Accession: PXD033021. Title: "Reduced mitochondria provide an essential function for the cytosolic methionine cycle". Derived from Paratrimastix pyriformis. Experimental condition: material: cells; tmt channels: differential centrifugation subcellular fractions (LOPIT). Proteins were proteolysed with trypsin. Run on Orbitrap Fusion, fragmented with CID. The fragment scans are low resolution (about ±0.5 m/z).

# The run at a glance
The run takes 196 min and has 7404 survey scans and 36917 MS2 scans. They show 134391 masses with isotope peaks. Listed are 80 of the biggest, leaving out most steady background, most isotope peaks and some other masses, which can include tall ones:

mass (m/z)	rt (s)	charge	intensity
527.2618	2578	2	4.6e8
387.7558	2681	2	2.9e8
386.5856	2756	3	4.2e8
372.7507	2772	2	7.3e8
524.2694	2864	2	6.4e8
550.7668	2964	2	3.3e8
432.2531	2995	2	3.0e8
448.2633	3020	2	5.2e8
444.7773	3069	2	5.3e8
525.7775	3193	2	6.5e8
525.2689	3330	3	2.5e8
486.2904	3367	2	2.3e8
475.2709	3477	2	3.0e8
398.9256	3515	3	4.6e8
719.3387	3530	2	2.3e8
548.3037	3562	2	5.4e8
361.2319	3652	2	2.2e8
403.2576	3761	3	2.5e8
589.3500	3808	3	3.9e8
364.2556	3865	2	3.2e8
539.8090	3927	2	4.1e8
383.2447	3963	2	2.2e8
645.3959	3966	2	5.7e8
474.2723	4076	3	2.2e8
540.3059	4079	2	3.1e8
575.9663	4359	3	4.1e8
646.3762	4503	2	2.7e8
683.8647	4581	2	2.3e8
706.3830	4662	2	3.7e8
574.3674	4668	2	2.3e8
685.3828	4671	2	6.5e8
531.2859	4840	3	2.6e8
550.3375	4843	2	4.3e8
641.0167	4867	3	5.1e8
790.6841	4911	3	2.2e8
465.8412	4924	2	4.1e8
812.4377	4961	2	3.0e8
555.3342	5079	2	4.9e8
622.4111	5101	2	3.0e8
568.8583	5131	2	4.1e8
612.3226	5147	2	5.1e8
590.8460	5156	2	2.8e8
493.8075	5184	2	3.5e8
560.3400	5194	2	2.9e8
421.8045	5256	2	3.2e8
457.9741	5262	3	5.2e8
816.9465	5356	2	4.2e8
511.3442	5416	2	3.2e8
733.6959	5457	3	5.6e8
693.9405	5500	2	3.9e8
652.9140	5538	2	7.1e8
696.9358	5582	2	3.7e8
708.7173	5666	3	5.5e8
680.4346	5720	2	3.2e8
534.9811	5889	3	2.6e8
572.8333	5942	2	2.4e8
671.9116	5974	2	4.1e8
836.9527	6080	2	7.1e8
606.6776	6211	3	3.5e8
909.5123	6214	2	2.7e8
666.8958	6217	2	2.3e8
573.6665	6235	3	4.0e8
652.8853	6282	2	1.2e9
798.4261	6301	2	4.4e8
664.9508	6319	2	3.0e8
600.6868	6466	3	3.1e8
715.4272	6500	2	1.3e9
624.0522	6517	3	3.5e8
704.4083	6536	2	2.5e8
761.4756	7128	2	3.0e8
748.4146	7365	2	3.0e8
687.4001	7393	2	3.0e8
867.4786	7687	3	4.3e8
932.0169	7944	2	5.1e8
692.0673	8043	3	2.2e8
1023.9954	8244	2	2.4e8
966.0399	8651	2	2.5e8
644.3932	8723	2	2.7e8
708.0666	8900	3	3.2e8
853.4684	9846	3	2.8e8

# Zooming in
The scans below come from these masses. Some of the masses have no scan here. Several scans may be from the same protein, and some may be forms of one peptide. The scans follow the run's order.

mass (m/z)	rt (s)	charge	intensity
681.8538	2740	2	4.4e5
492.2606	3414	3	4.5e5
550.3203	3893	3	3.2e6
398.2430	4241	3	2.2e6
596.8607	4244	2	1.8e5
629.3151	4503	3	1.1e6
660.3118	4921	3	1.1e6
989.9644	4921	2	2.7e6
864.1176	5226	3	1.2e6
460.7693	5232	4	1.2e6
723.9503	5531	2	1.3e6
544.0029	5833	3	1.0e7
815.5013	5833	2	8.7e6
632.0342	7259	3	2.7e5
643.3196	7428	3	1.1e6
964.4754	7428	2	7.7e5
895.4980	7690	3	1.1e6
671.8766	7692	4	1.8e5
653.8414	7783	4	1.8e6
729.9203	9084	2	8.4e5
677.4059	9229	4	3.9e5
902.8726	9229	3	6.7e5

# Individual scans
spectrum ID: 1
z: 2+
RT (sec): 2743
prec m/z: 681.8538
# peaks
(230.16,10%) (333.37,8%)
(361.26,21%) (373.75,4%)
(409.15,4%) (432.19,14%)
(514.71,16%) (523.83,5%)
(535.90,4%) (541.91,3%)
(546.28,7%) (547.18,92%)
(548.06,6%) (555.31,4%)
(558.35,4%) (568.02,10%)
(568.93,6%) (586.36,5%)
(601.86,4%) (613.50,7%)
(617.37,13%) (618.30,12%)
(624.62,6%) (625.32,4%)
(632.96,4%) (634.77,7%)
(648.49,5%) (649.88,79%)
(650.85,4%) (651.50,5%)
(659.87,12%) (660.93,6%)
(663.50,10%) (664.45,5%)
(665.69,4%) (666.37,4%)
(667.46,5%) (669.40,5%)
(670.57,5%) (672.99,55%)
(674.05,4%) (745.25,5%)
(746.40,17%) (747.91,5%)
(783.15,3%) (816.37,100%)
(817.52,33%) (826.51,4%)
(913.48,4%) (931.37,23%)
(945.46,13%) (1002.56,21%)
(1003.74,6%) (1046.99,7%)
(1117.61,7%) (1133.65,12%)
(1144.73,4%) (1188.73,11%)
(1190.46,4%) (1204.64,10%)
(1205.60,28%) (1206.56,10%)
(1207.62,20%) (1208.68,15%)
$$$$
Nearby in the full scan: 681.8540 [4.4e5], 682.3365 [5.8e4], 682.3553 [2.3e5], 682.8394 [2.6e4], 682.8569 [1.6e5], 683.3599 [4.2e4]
Rank 1: (tmt)-MADAQAQTAAR (secure, 99%)
Source protein: Flagellar-associated protein (PAPYR_5659, A0ABQ8ULV6)
What each peak is: [(333.37, "a1"), (361.26, "b1"), (432.19, "b2"), (546.28, "y5"), (547.18, "b3"), (548.06, "b3 isotope"), (617.37, "y6"), (672.99, "parent-H2O++"), (746.40, "b5"), (816.37, "y8"), (817.52, "y8 isotope"), (913.48, "y9-H2O"), (931.37, "y9"), (945.46, "b7"), (1002.56, "y10"), (1003.74, "y10 isotope"), (1117.61, "b9"), (1188.73, "b10")]

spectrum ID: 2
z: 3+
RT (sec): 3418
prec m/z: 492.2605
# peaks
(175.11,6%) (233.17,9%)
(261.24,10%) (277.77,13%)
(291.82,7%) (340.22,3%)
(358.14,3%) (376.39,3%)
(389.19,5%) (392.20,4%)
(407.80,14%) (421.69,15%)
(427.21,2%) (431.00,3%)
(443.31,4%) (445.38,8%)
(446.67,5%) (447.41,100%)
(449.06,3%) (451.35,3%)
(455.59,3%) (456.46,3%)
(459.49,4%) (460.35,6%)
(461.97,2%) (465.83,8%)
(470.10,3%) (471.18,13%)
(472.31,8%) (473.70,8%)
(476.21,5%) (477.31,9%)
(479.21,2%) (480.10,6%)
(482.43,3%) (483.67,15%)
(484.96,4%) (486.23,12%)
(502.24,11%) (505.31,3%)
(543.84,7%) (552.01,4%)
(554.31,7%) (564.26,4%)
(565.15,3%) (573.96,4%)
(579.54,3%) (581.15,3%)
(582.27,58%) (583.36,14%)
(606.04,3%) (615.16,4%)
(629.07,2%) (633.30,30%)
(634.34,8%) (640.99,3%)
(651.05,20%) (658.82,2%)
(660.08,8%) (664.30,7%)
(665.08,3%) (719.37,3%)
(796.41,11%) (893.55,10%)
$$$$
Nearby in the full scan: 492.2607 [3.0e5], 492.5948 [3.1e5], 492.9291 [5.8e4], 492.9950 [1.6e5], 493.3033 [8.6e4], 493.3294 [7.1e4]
Rank 1: (tmt)-QSHPYMLVDR (secure, 99%)
Source protein: Ribosome biogenesis protein BMS1 (PAPYR_7840, A0ABQ8UEF3)
What each peak is: [(175.11, "y1"), (358.14, "b1"), (389.19, "y3"), (421.69, "b5++"), (427.21, "b2-H2O"), (445.38, "b2"), (447.41, "y7++"), (486.23, "parent-H2O+++"), (502.24, "y4"), (543.84, "b7++"), (554.31, "a3"), (564.26, "b3-H2O"), (582.27, "b3"), (583.36, "b3 isotope"), (633.30, "y5"), (634.34, "y5 isotope"), (651.05, "b9++"), (796.41, "y6"), (893.55, "y7")]

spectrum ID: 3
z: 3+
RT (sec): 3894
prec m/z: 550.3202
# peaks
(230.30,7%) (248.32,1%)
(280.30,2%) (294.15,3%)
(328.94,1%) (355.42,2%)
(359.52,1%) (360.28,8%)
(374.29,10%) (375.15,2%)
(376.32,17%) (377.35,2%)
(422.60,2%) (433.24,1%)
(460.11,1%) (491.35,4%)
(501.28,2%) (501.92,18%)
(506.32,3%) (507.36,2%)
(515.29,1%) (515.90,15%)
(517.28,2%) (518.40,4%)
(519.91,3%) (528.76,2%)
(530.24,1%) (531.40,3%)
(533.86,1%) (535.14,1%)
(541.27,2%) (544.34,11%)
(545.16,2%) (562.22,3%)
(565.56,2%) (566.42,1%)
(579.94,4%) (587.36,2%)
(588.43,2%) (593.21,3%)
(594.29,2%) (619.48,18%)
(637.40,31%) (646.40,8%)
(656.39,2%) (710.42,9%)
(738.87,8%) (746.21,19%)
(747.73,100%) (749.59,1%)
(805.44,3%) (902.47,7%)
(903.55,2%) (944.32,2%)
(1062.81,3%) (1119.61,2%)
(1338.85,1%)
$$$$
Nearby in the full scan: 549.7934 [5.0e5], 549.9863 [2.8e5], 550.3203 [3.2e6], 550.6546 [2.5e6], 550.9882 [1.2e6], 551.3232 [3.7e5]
Rank 1: (tmt)-K(tmt)C(cam)PWGADK(tmt) (secure, 99%)
Source protein: Ribosome biogenesis protein BMS1 (PAPYR_7840, A0ABQ8UEF3)
What each peak is: [(374.29, "b2++"), (376.32, "y1"), (377.35, "y1 isotope"), (491.35, "y2"), (515.90, "b4++"), (562.22, "y3"), (579.94, "b6++"), (619.48, "y4"), (637.40, "b7++"), (747.73, "b2"), (805.44, "y5"), (902.47, "y6"), (903.55, "y6 isotope"), (1062.81, "y7")]

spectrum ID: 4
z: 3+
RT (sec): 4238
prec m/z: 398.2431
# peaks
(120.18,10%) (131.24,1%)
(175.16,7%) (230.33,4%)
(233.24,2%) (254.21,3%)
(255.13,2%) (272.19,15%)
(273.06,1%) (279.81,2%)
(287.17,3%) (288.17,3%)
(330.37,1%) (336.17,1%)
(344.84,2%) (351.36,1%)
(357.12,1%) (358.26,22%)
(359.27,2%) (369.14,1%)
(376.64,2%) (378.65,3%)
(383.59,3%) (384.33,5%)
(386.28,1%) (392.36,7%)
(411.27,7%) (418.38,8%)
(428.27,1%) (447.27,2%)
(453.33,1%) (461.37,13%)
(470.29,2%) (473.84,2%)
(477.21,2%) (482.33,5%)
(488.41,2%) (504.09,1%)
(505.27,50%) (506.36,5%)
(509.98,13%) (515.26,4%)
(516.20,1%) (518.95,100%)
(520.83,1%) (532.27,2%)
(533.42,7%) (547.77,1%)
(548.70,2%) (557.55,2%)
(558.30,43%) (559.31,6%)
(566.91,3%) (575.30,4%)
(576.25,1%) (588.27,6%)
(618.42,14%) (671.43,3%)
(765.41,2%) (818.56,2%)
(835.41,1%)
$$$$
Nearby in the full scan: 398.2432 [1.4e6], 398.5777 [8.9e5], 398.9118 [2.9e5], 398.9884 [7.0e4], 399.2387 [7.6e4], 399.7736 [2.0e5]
Rank 1: (tmt)-QFLFRPR (secure, 99%)
Source protein: Ubiquitin-activating enzyme E1 1 (PAPYR_214, A0ABQ8UWM5)
What each peak is: [(120.18, "imm(F)"), (175.16, "y1"), (254.21, "y2-H2O"), (272.19, "y2"), (358.26, "b1"), (359.27, "b1 isotope"), (411.27, "y3-NH3"), (418.38, "y6++"), (461.37, "b5++"), (505.27, "b2"), (506.36, "b2 isotope"), (509.98, "b6++"), (558.30, "y4-NH3"), (559.31, "y4-NH3 isotope"), (575.30, "y4"), (576.25, "y4 isotope"), (618.42, "b3"), (671.43, "y5-NH3"), (765.41, "b4")]

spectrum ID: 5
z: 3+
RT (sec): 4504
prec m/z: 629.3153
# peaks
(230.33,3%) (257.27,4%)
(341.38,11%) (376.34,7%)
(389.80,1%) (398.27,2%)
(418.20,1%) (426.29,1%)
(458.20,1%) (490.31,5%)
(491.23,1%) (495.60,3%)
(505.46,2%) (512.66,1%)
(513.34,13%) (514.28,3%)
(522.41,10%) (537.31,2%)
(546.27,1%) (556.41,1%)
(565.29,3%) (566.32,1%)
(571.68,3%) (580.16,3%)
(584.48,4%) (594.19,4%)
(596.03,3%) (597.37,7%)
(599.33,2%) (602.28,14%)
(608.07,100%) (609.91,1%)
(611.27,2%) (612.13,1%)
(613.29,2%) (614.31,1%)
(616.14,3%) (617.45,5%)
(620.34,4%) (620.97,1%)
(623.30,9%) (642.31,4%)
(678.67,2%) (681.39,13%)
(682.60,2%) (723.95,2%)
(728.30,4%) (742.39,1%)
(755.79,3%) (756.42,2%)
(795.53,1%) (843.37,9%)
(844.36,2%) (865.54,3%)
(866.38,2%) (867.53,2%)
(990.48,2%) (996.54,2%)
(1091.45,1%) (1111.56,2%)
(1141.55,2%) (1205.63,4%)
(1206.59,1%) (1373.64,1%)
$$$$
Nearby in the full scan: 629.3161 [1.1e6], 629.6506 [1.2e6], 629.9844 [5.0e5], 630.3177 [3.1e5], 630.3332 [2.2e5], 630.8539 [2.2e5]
Rank 1: (tmt)-GMFYDM(ox)TNPAHK(tmt) (secure, 99%)
Source protein: Ubiquitin-activating enzyme E1 1 (PAPYR_214, A0ABQ8UWM5)
What each peak is: [(257.27, "y2++"), (341.38, "y4++"), (376.34, "y1"), (490.31, "y10+++"), (513.34, "y2"), (514.28, "y2 isotope"), (522.41, "y7++"), (565.29, "b3"), (584.48, "y3"), (594.19, "b8-H2O++"), (623.30, "parent-H2O+++"), (681.39, "y4"), (728.30, "b4"), (755.79, "b11++"), (843.37, "b5"), (844.36, "b5 isotope"), (1091.45, "b7"), (1205.63, "b8"), (1206.59, "b8 isotope"), (1373.64, "b10")]

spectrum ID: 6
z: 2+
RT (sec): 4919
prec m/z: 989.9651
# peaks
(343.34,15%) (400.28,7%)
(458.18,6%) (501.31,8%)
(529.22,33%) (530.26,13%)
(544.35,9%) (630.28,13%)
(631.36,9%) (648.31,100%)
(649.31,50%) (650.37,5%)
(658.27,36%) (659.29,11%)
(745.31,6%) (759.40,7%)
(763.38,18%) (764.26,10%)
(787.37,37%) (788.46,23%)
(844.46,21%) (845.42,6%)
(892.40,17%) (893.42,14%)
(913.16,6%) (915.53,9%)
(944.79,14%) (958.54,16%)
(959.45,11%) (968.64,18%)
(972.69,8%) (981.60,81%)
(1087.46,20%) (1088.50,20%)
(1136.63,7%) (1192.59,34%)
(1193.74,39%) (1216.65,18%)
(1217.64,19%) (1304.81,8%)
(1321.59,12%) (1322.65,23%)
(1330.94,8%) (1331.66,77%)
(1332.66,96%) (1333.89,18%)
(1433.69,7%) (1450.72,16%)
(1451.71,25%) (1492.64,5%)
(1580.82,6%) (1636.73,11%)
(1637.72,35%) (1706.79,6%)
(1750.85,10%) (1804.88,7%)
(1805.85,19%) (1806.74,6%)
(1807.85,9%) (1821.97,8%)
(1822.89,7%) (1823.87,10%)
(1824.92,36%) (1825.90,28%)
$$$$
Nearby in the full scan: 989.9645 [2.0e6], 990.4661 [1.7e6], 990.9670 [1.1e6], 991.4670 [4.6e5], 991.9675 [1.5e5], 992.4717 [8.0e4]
Rank 1: (tmt)-LGEEEGNEEDC(cam)TLVR (secure, 99%)
Source protein: Ribosome biogenesis protein BMS1 (PAPYR_7840, A0ABQ8UEF3)
What each peak is: [(343.34, "b1"), (400.28, "b2"), (501.31, "a3"), (529.22, "b3"), (530.26, "b3 isotope"), (630.28, "a4 or y5-H2O"), (648.31, "y5"), (649.31, "y5 isotope"), (658.27, "b4"), (659.29, "b4 isotope"), (745.31, "y6-H2O"), (759.40, "a5"), (763.38, "y6"), (764.26, "y6 isotope"), (787.37, "b5"), (788.46, "b5 isotope"), (844.46, "b6"), (845.42, "b6 isotope"), (892.40, "y7"), (958.54, "b7"), (959.45, "b7 isotope"), (1087.46, "b8"), (1192.59, "y10"), (1216.65, "b9"), (1321.59, "y11"), (1331.66, "b10"), (1433.69, "y12-NH3"), (1450.72, "y12"), (1636.73, "y14"), (1804.88, "b14")]

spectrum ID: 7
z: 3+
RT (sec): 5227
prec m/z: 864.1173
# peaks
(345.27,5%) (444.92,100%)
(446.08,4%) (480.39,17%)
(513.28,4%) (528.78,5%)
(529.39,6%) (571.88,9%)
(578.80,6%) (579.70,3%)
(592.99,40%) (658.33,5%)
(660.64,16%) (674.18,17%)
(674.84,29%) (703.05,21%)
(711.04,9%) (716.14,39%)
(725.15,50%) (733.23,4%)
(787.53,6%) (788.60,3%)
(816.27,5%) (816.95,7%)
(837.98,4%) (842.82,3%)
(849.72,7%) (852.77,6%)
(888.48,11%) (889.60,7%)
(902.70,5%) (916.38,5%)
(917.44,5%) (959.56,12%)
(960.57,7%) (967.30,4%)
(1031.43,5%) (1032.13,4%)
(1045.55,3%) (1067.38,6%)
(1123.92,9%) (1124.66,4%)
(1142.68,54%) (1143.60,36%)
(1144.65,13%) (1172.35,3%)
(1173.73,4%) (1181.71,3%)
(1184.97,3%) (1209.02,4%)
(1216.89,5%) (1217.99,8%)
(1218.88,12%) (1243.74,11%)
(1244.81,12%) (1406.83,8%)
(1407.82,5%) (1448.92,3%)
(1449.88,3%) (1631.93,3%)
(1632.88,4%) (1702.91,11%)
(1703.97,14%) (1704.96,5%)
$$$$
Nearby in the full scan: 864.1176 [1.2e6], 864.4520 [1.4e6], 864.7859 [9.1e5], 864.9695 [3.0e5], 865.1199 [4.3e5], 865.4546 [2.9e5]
Rank 1: (tmt)-DK(tmt)ADAPQYTPEEEEALVAR (secure, 99%)
Source protein: Ubiquitin-activating enzyme E1 1 (PAPYR_214, A0ABQ8UWM5)
What each peak is: [(444.92, "b4++"), (480.39, "b5++"), (529.39, "y5"), (571.88, "y10++"), (592.99, "b7++"), (658.33, "y6"), (674.84, "b8++"), (716.14, "b9-H2O++"), (725.15, "b9++"), (787.53, "y7"), (788.60, "y7 isotope"), (837.98, "b11++"), (888.48, "b4"), (889.60, "b4 isotope"), (902.70, "b12++"), (916.38, "y8"), (959.56, "b5"), (960.57, "b5 isotope"), (967.30, "b13++"), (1045.55, "y9"), (1067.38, "b15++"), (1123.92, "y18++ or b16++"), (1124.66, "y10-H2O"), (1142.68, "y10"), (1143.60, "y10 isotope"), (1209.02, "b18++"), (1243.74, "y11"), (1406.83, "y12"), (1407.82, "y12 isotope"), (1448.92, "b9"), (1449.88, "b9 isotope"), (1631.93, "y14"), (1632.88, "y14 isotope"), (1702.91, "y15"), (1703.97, "y15 isotope")]

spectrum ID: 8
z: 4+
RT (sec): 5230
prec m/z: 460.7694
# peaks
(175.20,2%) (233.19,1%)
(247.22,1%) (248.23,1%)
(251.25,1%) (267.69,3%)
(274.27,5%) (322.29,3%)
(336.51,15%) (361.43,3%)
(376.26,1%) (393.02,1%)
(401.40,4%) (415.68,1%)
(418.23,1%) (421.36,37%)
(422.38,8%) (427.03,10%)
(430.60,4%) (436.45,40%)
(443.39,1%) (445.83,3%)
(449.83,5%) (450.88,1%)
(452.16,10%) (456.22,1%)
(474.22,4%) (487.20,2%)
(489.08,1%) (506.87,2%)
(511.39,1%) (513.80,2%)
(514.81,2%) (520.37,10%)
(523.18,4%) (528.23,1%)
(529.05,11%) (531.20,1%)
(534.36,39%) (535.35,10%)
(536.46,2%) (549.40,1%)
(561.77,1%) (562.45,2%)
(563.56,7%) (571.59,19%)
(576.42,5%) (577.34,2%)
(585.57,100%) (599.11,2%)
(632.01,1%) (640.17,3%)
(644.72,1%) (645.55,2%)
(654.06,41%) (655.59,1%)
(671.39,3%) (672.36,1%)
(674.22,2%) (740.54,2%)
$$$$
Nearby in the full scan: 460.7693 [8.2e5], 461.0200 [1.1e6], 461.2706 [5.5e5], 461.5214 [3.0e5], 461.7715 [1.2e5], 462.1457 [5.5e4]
Rank 1: (tmt)-MGLNRPGTLHLFVR (secure, 99%)
Source protein: Ubiquitin-activating enzyme E1 1 (PAPYR_214, A0ABQ8UWM5)
What each peak is: [(175.20, "y1"), (267.69, "y4++"), (274.27, "y2"), (336.51, "y5++"), (361.43, "b1"), (421.36, "y3"), (422.38, "y3 isotope"), (436.45, "b10+++"), (449.83, "b6++"), (529.05, "b8++"), (534.36, "y4"), (535.35, "y4 isotope"), (585.57, "b9++"), (654.06, "b10++"), (671.39, "y5"), (672.36, "y5 isotope")]

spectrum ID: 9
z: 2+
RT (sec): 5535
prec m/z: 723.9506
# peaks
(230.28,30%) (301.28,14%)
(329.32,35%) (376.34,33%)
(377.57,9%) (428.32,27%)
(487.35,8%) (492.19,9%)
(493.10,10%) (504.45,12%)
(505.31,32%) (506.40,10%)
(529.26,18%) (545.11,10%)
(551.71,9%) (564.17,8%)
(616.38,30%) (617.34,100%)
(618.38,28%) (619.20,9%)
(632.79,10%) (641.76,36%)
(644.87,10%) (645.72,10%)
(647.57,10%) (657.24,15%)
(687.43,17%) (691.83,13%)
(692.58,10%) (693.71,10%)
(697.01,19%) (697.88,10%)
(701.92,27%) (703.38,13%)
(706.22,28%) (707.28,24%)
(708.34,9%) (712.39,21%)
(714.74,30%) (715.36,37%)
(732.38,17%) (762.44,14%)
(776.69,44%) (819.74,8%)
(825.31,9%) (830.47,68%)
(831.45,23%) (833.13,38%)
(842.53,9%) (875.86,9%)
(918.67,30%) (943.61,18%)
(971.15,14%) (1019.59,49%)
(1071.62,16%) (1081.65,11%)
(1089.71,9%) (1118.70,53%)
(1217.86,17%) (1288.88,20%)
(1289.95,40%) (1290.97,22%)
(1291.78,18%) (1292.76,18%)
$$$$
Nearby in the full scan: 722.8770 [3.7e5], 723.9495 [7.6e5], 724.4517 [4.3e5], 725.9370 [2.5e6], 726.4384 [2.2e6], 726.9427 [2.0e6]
Rank 1: (tmt)-VVTSVDLQK(tmt) (secure, 99%)
Source protein: Flagellar-associated protein (PAPYR_5659, A0ABQ8ULV6)
What each peak is: [(301.28, "a1"), (329.32, "b1"), (376.34, "y1"), (428.32, "b2"), (487.35, "y2-NH3"), (504.45, "y2"), (529.26, "b3"), (616.38, "b4"), (617.34, "y3"), (618.38, "y3 isotope"), (732.38, "y4"), (830.47, "b6"), (918.67, "y6"), (943.61, "b7"), (1019.59, "y7"), (1071.62, "b8"), (1118.70, "y8")]

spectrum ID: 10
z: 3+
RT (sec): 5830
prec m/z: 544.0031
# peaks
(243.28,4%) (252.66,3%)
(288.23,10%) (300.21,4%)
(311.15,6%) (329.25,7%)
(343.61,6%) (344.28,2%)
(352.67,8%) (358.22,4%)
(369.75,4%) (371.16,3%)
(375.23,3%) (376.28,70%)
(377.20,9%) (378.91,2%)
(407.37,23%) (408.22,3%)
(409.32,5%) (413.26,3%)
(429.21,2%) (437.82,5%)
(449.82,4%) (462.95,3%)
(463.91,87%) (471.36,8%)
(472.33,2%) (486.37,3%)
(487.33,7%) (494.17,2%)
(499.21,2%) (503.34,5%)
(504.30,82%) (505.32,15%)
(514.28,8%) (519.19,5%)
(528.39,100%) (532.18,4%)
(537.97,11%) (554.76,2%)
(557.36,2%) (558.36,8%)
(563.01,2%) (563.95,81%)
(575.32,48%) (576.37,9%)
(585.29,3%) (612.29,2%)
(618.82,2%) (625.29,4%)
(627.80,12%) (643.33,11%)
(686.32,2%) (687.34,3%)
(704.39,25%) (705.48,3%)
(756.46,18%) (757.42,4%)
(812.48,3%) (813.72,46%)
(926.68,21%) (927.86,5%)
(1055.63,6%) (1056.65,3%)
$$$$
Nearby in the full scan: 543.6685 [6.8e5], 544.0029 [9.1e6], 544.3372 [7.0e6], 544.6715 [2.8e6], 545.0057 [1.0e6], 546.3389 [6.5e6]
Rank 1: (tmt)-QIATLGIEAQK(tmt) (secure, 99%)
Source protein: Ubiquitin-activating enzyme E1 1 (PAPYR_214, A0ABQ8UWM5)
What each peak is: [(252.66, "y2++"), (288.23, "y3++"), (352.67, "y4++"), (376.28, "y1"), (377.20, "y1 isotope"), (407.37, "b6++"), (409.32, "y5++"), (437.82, "y6++"), (463.91, "b7++"), (471.36, "b2"), (472.33, "b2 isotope"), (487.33, "y2-NH3"), (504.30, "y2"), (505.32, "y2 isotope"), (514.28, "a3"), (528.39, "b8++"), (537.97, "parent-H2O+++"), (557.36, "y3-H2O"), (558.36, "y3-NH3"), (563.95, "b9++"), (575.32, "y3"), (576.37, "y3 isotope"), (627.80, "b10++ or y10-H2O++"), (643.33, "b4"), (687.34, "y4-NH3"), (704.39, "y4"), (705.48, "y4 isotope"), (756.46, "b5"), (757.42, "b5 isotope"), (926.68, "b7"), (927.86, "b7 isotope"), (1055.63, "b8"), (1056.65, "b8 isotope")]

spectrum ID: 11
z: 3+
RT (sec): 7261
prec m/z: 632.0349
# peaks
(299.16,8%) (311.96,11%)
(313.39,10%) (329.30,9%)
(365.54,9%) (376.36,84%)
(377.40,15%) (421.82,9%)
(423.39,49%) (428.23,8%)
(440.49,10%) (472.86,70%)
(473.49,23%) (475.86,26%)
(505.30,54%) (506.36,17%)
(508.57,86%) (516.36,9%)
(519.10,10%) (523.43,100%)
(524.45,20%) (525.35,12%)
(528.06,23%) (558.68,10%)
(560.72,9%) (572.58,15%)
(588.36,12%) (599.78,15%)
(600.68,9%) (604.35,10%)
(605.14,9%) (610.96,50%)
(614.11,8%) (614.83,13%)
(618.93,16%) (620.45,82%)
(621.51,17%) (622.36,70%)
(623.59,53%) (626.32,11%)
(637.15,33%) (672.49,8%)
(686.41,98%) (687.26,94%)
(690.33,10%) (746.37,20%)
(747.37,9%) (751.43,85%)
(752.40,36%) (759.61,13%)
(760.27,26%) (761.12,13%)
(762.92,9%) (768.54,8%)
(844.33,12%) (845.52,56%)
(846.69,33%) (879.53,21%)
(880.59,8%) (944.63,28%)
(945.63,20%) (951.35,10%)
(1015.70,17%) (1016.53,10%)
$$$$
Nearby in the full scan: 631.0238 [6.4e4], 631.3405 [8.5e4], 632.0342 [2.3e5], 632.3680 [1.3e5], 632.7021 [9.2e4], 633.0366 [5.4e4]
Rank 1: (tmt)-AAFLGGVVAQEVM(ox)K(tmt) (secure, 99%)
Source protein: Ubiquitin-activating enzyme E1 1 (PAPYR_214, A0ABQ8UWM5)
What each peak is: [(376.36, "y1"), (377.40, "y1 isotope"), (423.39, "b7++"), (440.49, "y5++"), (472.86, "b8++"), (475.86, "y6++"), (505.30, "y2-H2O"), (506.36, "y2-H2O isotope"), (508.57, "b9++"), (523.43, "y2"), (524.45, "y2 isotope"), (572.58, "b10++"), (622.36, "y3"), (626.32, "parent-H2O+++"), (637.15, "b11++"), (672.49, "b5-NH3"), (686.41, "b12++"), (746.37, "b6"), (747.37, "b6 isotope"), (751.43, "y4"), (752.40, "y4 isotope"), (845.52, "b7"), (846.69, "b7 isotope"), (879.53, "y5"), (880.59, "y5 isotope"), (944.63, "b8"), (945.63, "b8 isotope"), (1015.70, "b9"), (1016.53, "b9 isotope")]

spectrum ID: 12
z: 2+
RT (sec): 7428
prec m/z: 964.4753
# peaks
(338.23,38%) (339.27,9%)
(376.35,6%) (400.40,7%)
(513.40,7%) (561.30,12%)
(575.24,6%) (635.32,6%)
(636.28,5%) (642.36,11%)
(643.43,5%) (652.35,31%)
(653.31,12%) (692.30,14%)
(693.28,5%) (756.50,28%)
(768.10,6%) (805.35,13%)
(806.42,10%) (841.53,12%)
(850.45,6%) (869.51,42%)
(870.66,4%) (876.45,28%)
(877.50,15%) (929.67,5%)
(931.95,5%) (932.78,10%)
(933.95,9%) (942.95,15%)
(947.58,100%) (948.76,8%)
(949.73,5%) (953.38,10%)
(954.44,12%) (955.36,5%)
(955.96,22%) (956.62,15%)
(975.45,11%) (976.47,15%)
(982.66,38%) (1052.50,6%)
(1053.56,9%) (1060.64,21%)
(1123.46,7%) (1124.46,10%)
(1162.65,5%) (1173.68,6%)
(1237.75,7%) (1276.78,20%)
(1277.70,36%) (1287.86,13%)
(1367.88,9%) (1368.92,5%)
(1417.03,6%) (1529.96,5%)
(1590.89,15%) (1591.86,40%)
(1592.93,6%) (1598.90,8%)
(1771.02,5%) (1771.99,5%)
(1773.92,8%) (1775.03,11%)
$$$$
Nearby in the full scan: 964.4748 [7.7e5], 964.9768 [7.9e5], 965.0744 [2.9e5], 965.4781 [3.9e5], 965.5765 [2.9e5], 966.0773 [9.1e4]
Rank 1: (tmt)-TTEMLAVWDQADYR (secure, 99%)
Source protein: Ribosome biogenesis protein BMS1 (PAPYR_7840, A0ABQ8UEF3)
What each peak is: [(338.23, "y2"), (561.30, "b3"), (635.32, "y5-NH3"), (652.35, "y5"), (653.31, "y5 isotope"), (692.30, "b4"), (693.28, "b4 isotope"), (805.35, "b5"), (876.45, "b6"), (877.50, "b6 isotope"), (947.58, "a7"), (953.38, "y7"), (975.45, "b7"), (1052.50, "y8"), (1123.46, "y9"), (1276.78, "b9"), (1590.89, "b12")]

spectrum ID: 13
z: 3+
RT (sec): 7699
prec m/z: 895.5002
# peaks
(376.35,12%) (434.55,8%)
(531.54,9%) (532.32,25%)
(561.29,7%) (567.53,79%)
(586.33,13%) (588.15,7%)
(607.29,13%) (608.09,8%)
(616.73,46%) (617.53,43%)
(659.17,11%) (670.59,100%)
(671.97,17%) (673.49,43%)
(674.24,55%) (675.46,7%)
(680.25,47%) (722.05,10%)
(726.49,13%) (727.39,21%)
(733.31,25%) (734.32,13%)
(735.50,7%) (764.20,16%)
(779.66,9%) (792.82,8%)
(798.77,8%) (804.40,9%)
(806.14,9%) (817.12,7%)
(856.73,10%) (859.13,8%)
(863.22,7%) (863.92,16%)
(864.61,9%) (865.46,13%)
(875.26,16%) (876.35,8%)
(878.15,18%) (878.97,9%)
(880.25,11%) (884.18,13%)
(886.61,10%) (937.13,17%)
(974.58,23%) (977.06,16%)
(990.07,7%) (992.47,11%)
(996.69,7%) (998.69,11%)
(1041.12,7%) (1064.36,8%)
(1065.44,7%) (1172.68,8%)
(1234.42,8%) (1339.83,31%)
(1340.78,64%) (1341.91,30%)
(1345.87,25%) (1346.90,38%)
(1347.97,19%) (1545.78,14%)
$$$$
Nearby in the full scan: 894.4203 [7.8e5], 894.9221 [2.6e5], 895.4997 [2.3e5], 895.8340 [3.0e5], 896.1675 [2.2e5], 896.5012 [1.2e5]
Rank 1: (tmt)-LFATSAQGGAVIPAPQAAAPMEK(tmt) (probable, 90%)
Source protein: Ribosome biogenesis protein BMS1 (PAPYR_7840, A0ABQ8UEF3)
What each peak is: [(376.35, "y1"), (561.29, "b3"), (567.53, "b10++"), (586.33, "y9++"), (616.73, "b11++"), (670.59, "y11++"), (673.49, "b12++"), (722.05, "b13++"), (727.39, "y12++"), (733.31, "y4"), (734.32, "y4 isotope"), (804.40, "y5"), (806.14, "b15++"), (875.26, "y6"), (876.35, "y6 isotope"), (1339.83, "y11"), (1345.87, "b12")]

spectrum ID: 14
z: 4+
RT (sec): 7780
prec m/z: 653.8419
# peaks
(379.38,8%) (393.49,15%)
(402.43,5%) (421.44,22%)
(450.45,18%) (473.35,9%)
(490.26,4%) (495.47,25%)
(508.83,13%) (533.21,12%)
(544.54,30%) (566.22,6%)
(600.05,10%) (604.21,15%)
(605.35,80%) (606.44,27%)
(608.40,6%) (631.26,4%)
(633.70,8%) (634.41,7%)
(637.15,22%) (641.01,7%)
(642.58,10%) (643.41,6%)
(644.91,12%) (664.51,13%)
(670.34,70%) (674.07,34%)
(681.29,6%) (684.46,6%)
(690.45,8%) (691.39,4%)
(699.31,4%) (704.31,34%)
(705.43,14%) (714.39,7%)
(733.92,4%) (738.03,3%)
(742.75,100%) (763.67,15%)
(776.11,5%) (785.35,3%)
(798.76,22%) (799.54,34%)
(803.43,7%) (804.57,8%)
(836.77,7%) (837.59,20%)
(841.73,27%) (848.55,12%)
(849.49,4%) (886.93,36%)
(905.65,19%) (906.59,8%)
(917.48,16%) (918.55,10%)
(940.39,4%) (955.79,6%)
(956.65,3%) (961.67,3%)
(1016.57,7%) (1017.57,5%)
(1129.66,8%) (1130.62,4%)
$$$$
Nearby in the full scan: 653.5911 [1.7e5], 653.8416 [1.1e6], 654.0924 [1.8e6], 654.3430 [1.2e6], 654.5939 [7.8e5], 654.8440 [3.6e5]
Rank 1: (tmt)-IFDPTNVLHMQFVHC(cam)AANLR (secure, 99%)
Source protein: Ubiquitin-activating enzyme E1 1 (PAPYR_214, A0ABQ8UWM5)
What each peak is: [(421.44, "y7++"), (473.35, "y4"), (490.26, "b2"), (495.47, "y12+++"), (508.83, "b7++"), (533.21, "y13+++"), (544.54, "y9++ or y5"), (604.21, "y15+++"), (605.35, "b3"), (606.44, "b3 isotope"), (608.40, "y10++"), (637.15, "b14+++"), (670.34, "y17+++"), (674.07, "y11++"), (699.31, "b10++"), (704.31, "y6"), (705.43, "y6 isotope"), (742.75, "y12++"), (763.67, "b11++"), (785.35, "b5-H2O"), (798.76, "y13++"), (803.43, "b5"), (848.55, "y14++"), (886.93, "b13++"), (905.65, "y15++"), (917.48, "b6"), (918.55, "b6 isotope"), (940.39, "y8"), (1016.57, "b7"), (1017.57, "b7 isotope"), (1129.66, "b8"), (1130.62, "b8 isotope")]

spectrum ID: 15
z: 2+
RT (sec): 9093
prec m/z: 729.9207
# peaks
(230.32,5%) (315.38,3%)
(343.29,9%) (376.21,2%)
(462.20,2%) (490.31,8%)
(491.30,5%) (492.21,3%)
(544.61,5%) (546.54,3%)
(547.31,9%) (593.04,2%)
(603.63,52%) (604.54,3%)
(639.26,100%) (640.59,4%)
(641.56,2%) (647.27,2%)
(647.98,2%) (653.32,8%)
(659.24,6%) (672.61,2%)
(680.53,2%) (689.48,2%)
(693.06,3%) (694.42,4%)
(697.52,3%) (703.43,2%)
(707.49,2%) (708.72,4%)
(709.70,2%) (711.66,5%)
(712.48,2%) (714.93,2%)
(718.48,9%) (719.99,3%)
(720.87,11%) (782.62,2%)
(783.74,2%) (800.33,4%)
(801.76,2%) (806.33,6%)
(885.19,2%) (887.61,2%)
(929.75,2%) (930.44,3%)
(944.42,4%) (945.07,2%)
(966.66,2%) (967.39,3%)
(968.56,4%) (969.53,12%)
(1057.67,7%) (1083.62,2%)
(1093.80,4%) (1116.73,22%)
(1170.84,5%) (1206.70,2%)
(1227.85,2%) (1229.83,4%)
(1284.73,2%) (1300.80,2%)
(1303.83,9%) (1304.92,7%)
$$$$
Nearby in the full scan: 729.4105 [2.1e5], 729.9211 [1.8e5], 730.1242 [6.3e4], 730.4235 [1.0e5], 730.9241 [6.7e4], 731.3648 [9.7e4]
Rank 1: (tmt)-LFYFSGLLGGR (secure, 99%)
Source protein: Ribosome biogenesis protein BMS1 (PAPYR_7840, A0ABQ8UEF3)
What each peak is: [(315.38, "a1"), (343.29, "b1"), (462.20, "a2"), (490.31, "b2"), (653.32, "b3"), (659.24, "y7"), (720.87, "parent-H2O++"), (782.62, "b4-H2O"), (800.33, "b4"), (806.33, "y8"), (944.42, "b6"), (969.53, "y9"), (1057.67, "b7"), (1116.73, "y10"), (1170.84, "b8"), (1227.85, "b9"), (1284.73, "b10")]

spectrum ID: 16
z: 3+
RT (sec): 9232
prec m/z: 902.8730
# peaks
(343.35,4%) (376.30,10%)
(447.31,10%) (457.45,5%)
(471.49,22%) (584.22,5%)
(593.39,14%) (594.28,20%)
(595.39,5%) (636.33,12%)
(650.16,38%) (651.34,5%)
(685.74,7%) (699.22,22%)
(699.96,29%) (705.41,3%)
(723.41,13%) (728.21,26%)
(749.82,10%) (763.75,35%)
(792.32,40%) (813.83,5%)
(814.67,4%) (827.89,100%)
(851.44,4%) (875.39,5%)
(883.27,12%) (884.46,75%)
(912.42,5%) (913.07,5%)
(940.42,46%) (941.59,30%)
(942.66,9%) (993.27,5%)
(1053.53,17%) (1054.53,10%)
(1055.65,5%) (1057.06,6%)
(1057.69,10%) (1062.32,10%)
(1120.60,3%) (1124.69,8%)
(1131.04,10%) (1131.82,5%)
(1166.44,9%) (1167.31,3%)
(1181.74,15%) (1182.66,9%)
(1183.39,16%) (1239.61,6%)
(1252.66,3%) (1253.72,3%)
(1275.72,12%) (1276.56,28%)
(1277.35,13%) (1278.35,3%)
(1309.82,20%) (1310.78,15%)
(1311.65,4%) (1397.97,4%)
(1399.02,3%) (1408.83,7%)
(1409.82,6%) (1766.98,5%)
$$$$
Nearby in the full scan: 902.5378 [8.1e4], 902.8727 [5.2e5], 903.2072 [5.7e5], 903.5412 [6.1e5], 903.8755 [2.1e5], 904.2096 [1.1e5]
Rank 1: (tmt)-LGALK(tmt)PFLVGAGALGC(cam)EFAK(tmt) (secure, 99%)
Source protein: Ubiquitin-activating enzyme E1 1 (PAPYR_214, A0ABQ8UWM5)
What each peak is: [(343.35, "b1"), (376.30, "y1"), (447.31, "y2"), (471.49, "b5++ or b3"), (584.22, "b4"), (593.39, "b7++"), (594.28, "y3"), (595.39, "y3 isotope"), (650.16, "b8++"), (699.96, "b9++"), (723.41, "y4"), (728.21, "b10++"), (763.75, "b11++"), (792.32, "b12++"), (827.89, "b13++"), (883.27, "y5 or y15++"), (884.46, "b14++"), (912.42, "b15++"), (940.42, "y6"), (1053.53, "y7"), (1054.53, "y7 isotope"), (1057.06, "b17++"), (1062.32, "y16++"), (1124.69, "y8"), (1131.04, "b18++"), (1166.44, "b19++"), (1181.74, "y9"), (1252.66, "y10"), (1309.82, "y11"), (1310.78, "y11 isotope"), (1397.97, "b9"), (1399.02, "b9 isotope"), (1408.83, "y12"), (1409.82, "y12 isotope"), (1766.98, "b14")]

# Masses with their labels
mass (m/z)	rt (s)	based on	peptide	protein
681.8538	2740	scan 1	(tmt)-MADAQAQTAAR	Flagellar-associated protein (A0ABQ8ULV6)
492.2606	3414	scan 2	(tmt)-QSHPYMLVDR	Ribosome biogenesis protein BMS1 (A0ABQ8UEF3)
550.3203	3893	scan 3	(tmt)-K(tmt)C(cam)PWGADK(tmt)	Ribosome biogenesis protein BMS1 (A0ABQ8UEF3)
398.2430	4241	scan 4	(tmt)-QFLFRPR	Ubiquitin-activating enzyme E1 1 (A0ABQ8UWM5)
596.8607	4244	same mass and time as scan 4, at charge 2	(tmt)-QFLFRPR	Ubiquitin-activating enzyme E1 1 (A0ABQ8UWM5)
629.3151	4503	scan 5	(tmt)-GMFYDM(ox)TNPAHK(tmt)	Ubiquitin-activating enzyme E1 1 (A0ABQ8UWM5)
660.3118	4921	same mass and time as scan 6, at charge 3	(tmt)-LGEEEGNEEDC(cam)TLVR	Ribosome biogenesis protein BMS1 (A0ABQ8UEF3)
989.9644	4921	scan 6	(tmt)-LGEEEGNEEDC(cam)TLVR	Ribosome biogenesis protein BMS1 (A0ABQ8UEF3)
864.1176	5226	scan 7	(tmt)-DK(tmt)ADAPQYTPEEEEALVAR	Ubiquitin-activating enzyme E1 1 (A0ABQ8UWM5)
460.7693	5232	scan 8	(tmt)-MGLNRPGTLHLFVR	Ubiquitin-activating enzyme E1 1 (A0ABQ8UWM5)
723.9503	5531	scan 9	(tmt)-VVTSVDLQK(tmt)	Flagellar-associated protein (A0ABQ8ULV6)
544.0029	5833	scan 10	(tmt)-QIATLGIEAQK(tmt)	Ubiquitin-activating enzyme E1 1 (A0ABQ8UWM5)
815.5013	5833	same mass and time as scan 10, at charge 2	(tmt)-QIATLGIEAQK(tmt)	Ubiquitin-activating enzyme E1 1 (A0ABQ8UWM5)
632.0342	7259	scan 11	(tmt)-AAFLGGVVAQEVM(ox)K(tmt)	Ubiquitin-activating enzyme E1 1 (A0ABQ8UWM5)
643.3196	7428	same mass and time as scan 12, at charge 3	(tmt)-TTEMLAVWDQADYR	Ribosome biogenesis protein BMS1 (A0ABQ8UEF3)
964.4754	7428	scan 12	(tmt)-TTEMLAVWDQADYR	Ribosome biogenesis protein BMS1 (A0ABQ8UEF3)
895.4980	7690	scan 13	(tmt)-LFATSAQGGAVIPAPQAAAPMEK(tmt)	Ribosome biogenesis protein BMS1 (A0ABQ8UEF3)
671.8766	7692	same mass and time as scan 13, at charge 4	(tmt)-LFATSAQGGAVIPAPQAAAPMEK(tmt)	Ribosome biogenesis protein BMS1 (A0ABQ8UEF3)
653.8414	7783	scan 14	(tmt)-IFDPTNVLHMQFVHC(cam)AANLR	Ubiquitin-activating enzyme E1 1 (A0ABQ8UWM5)
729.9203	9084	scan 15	(tmt)-LFYFSGLLGGR	Ribosome biogenesis protein BMS1 (A0ABQ8UEF3)
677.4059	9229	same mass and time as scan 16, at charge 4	(tmt)-LGALK(tmt)PFLVGAGALGC(cam)EFAK(tmt)	Ubiquitin-activating enzyme E1 1 (A0ABQ8UWM5)
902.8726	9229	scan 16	(tmt)-LGALK(tmt)PFLVGAGALGC(cam)EFAK(tmt)	Ubiquitin-activating enzyme E1 1 (A0ABQ8UWM5)

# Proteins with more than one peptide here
- Scans 1 and 9: 2 peptides of Flagellar-associated protein (PAPYR_5659, A0ABQ8ULV6). These scans cover residues 135-143 and 403-413 of its 1027 residues.
- Scans 2, 3, 6, 12, 13 and 15: 6 peptides of Ribosome biogenesis protein BMS1 (PAPYR_7840, A0ABQ8UEF3). These scans cover residues 211-221, 246-255, 502-524, 802-816, 818-831 and 1051-1058 of its 1594 residues.
- Scans 4, 5, 7, 8, 10, 11, 14 and 16: 8 peptides of Ubiquitin-activating enzyme E1 1 (PAPYR_214, A0ABQ8UWM5). These scans cover residues 23-33, 322-335, 416-429, 481-500, 532-538, 778-797, 845-863 and 1054-1065 of its 1119 residues.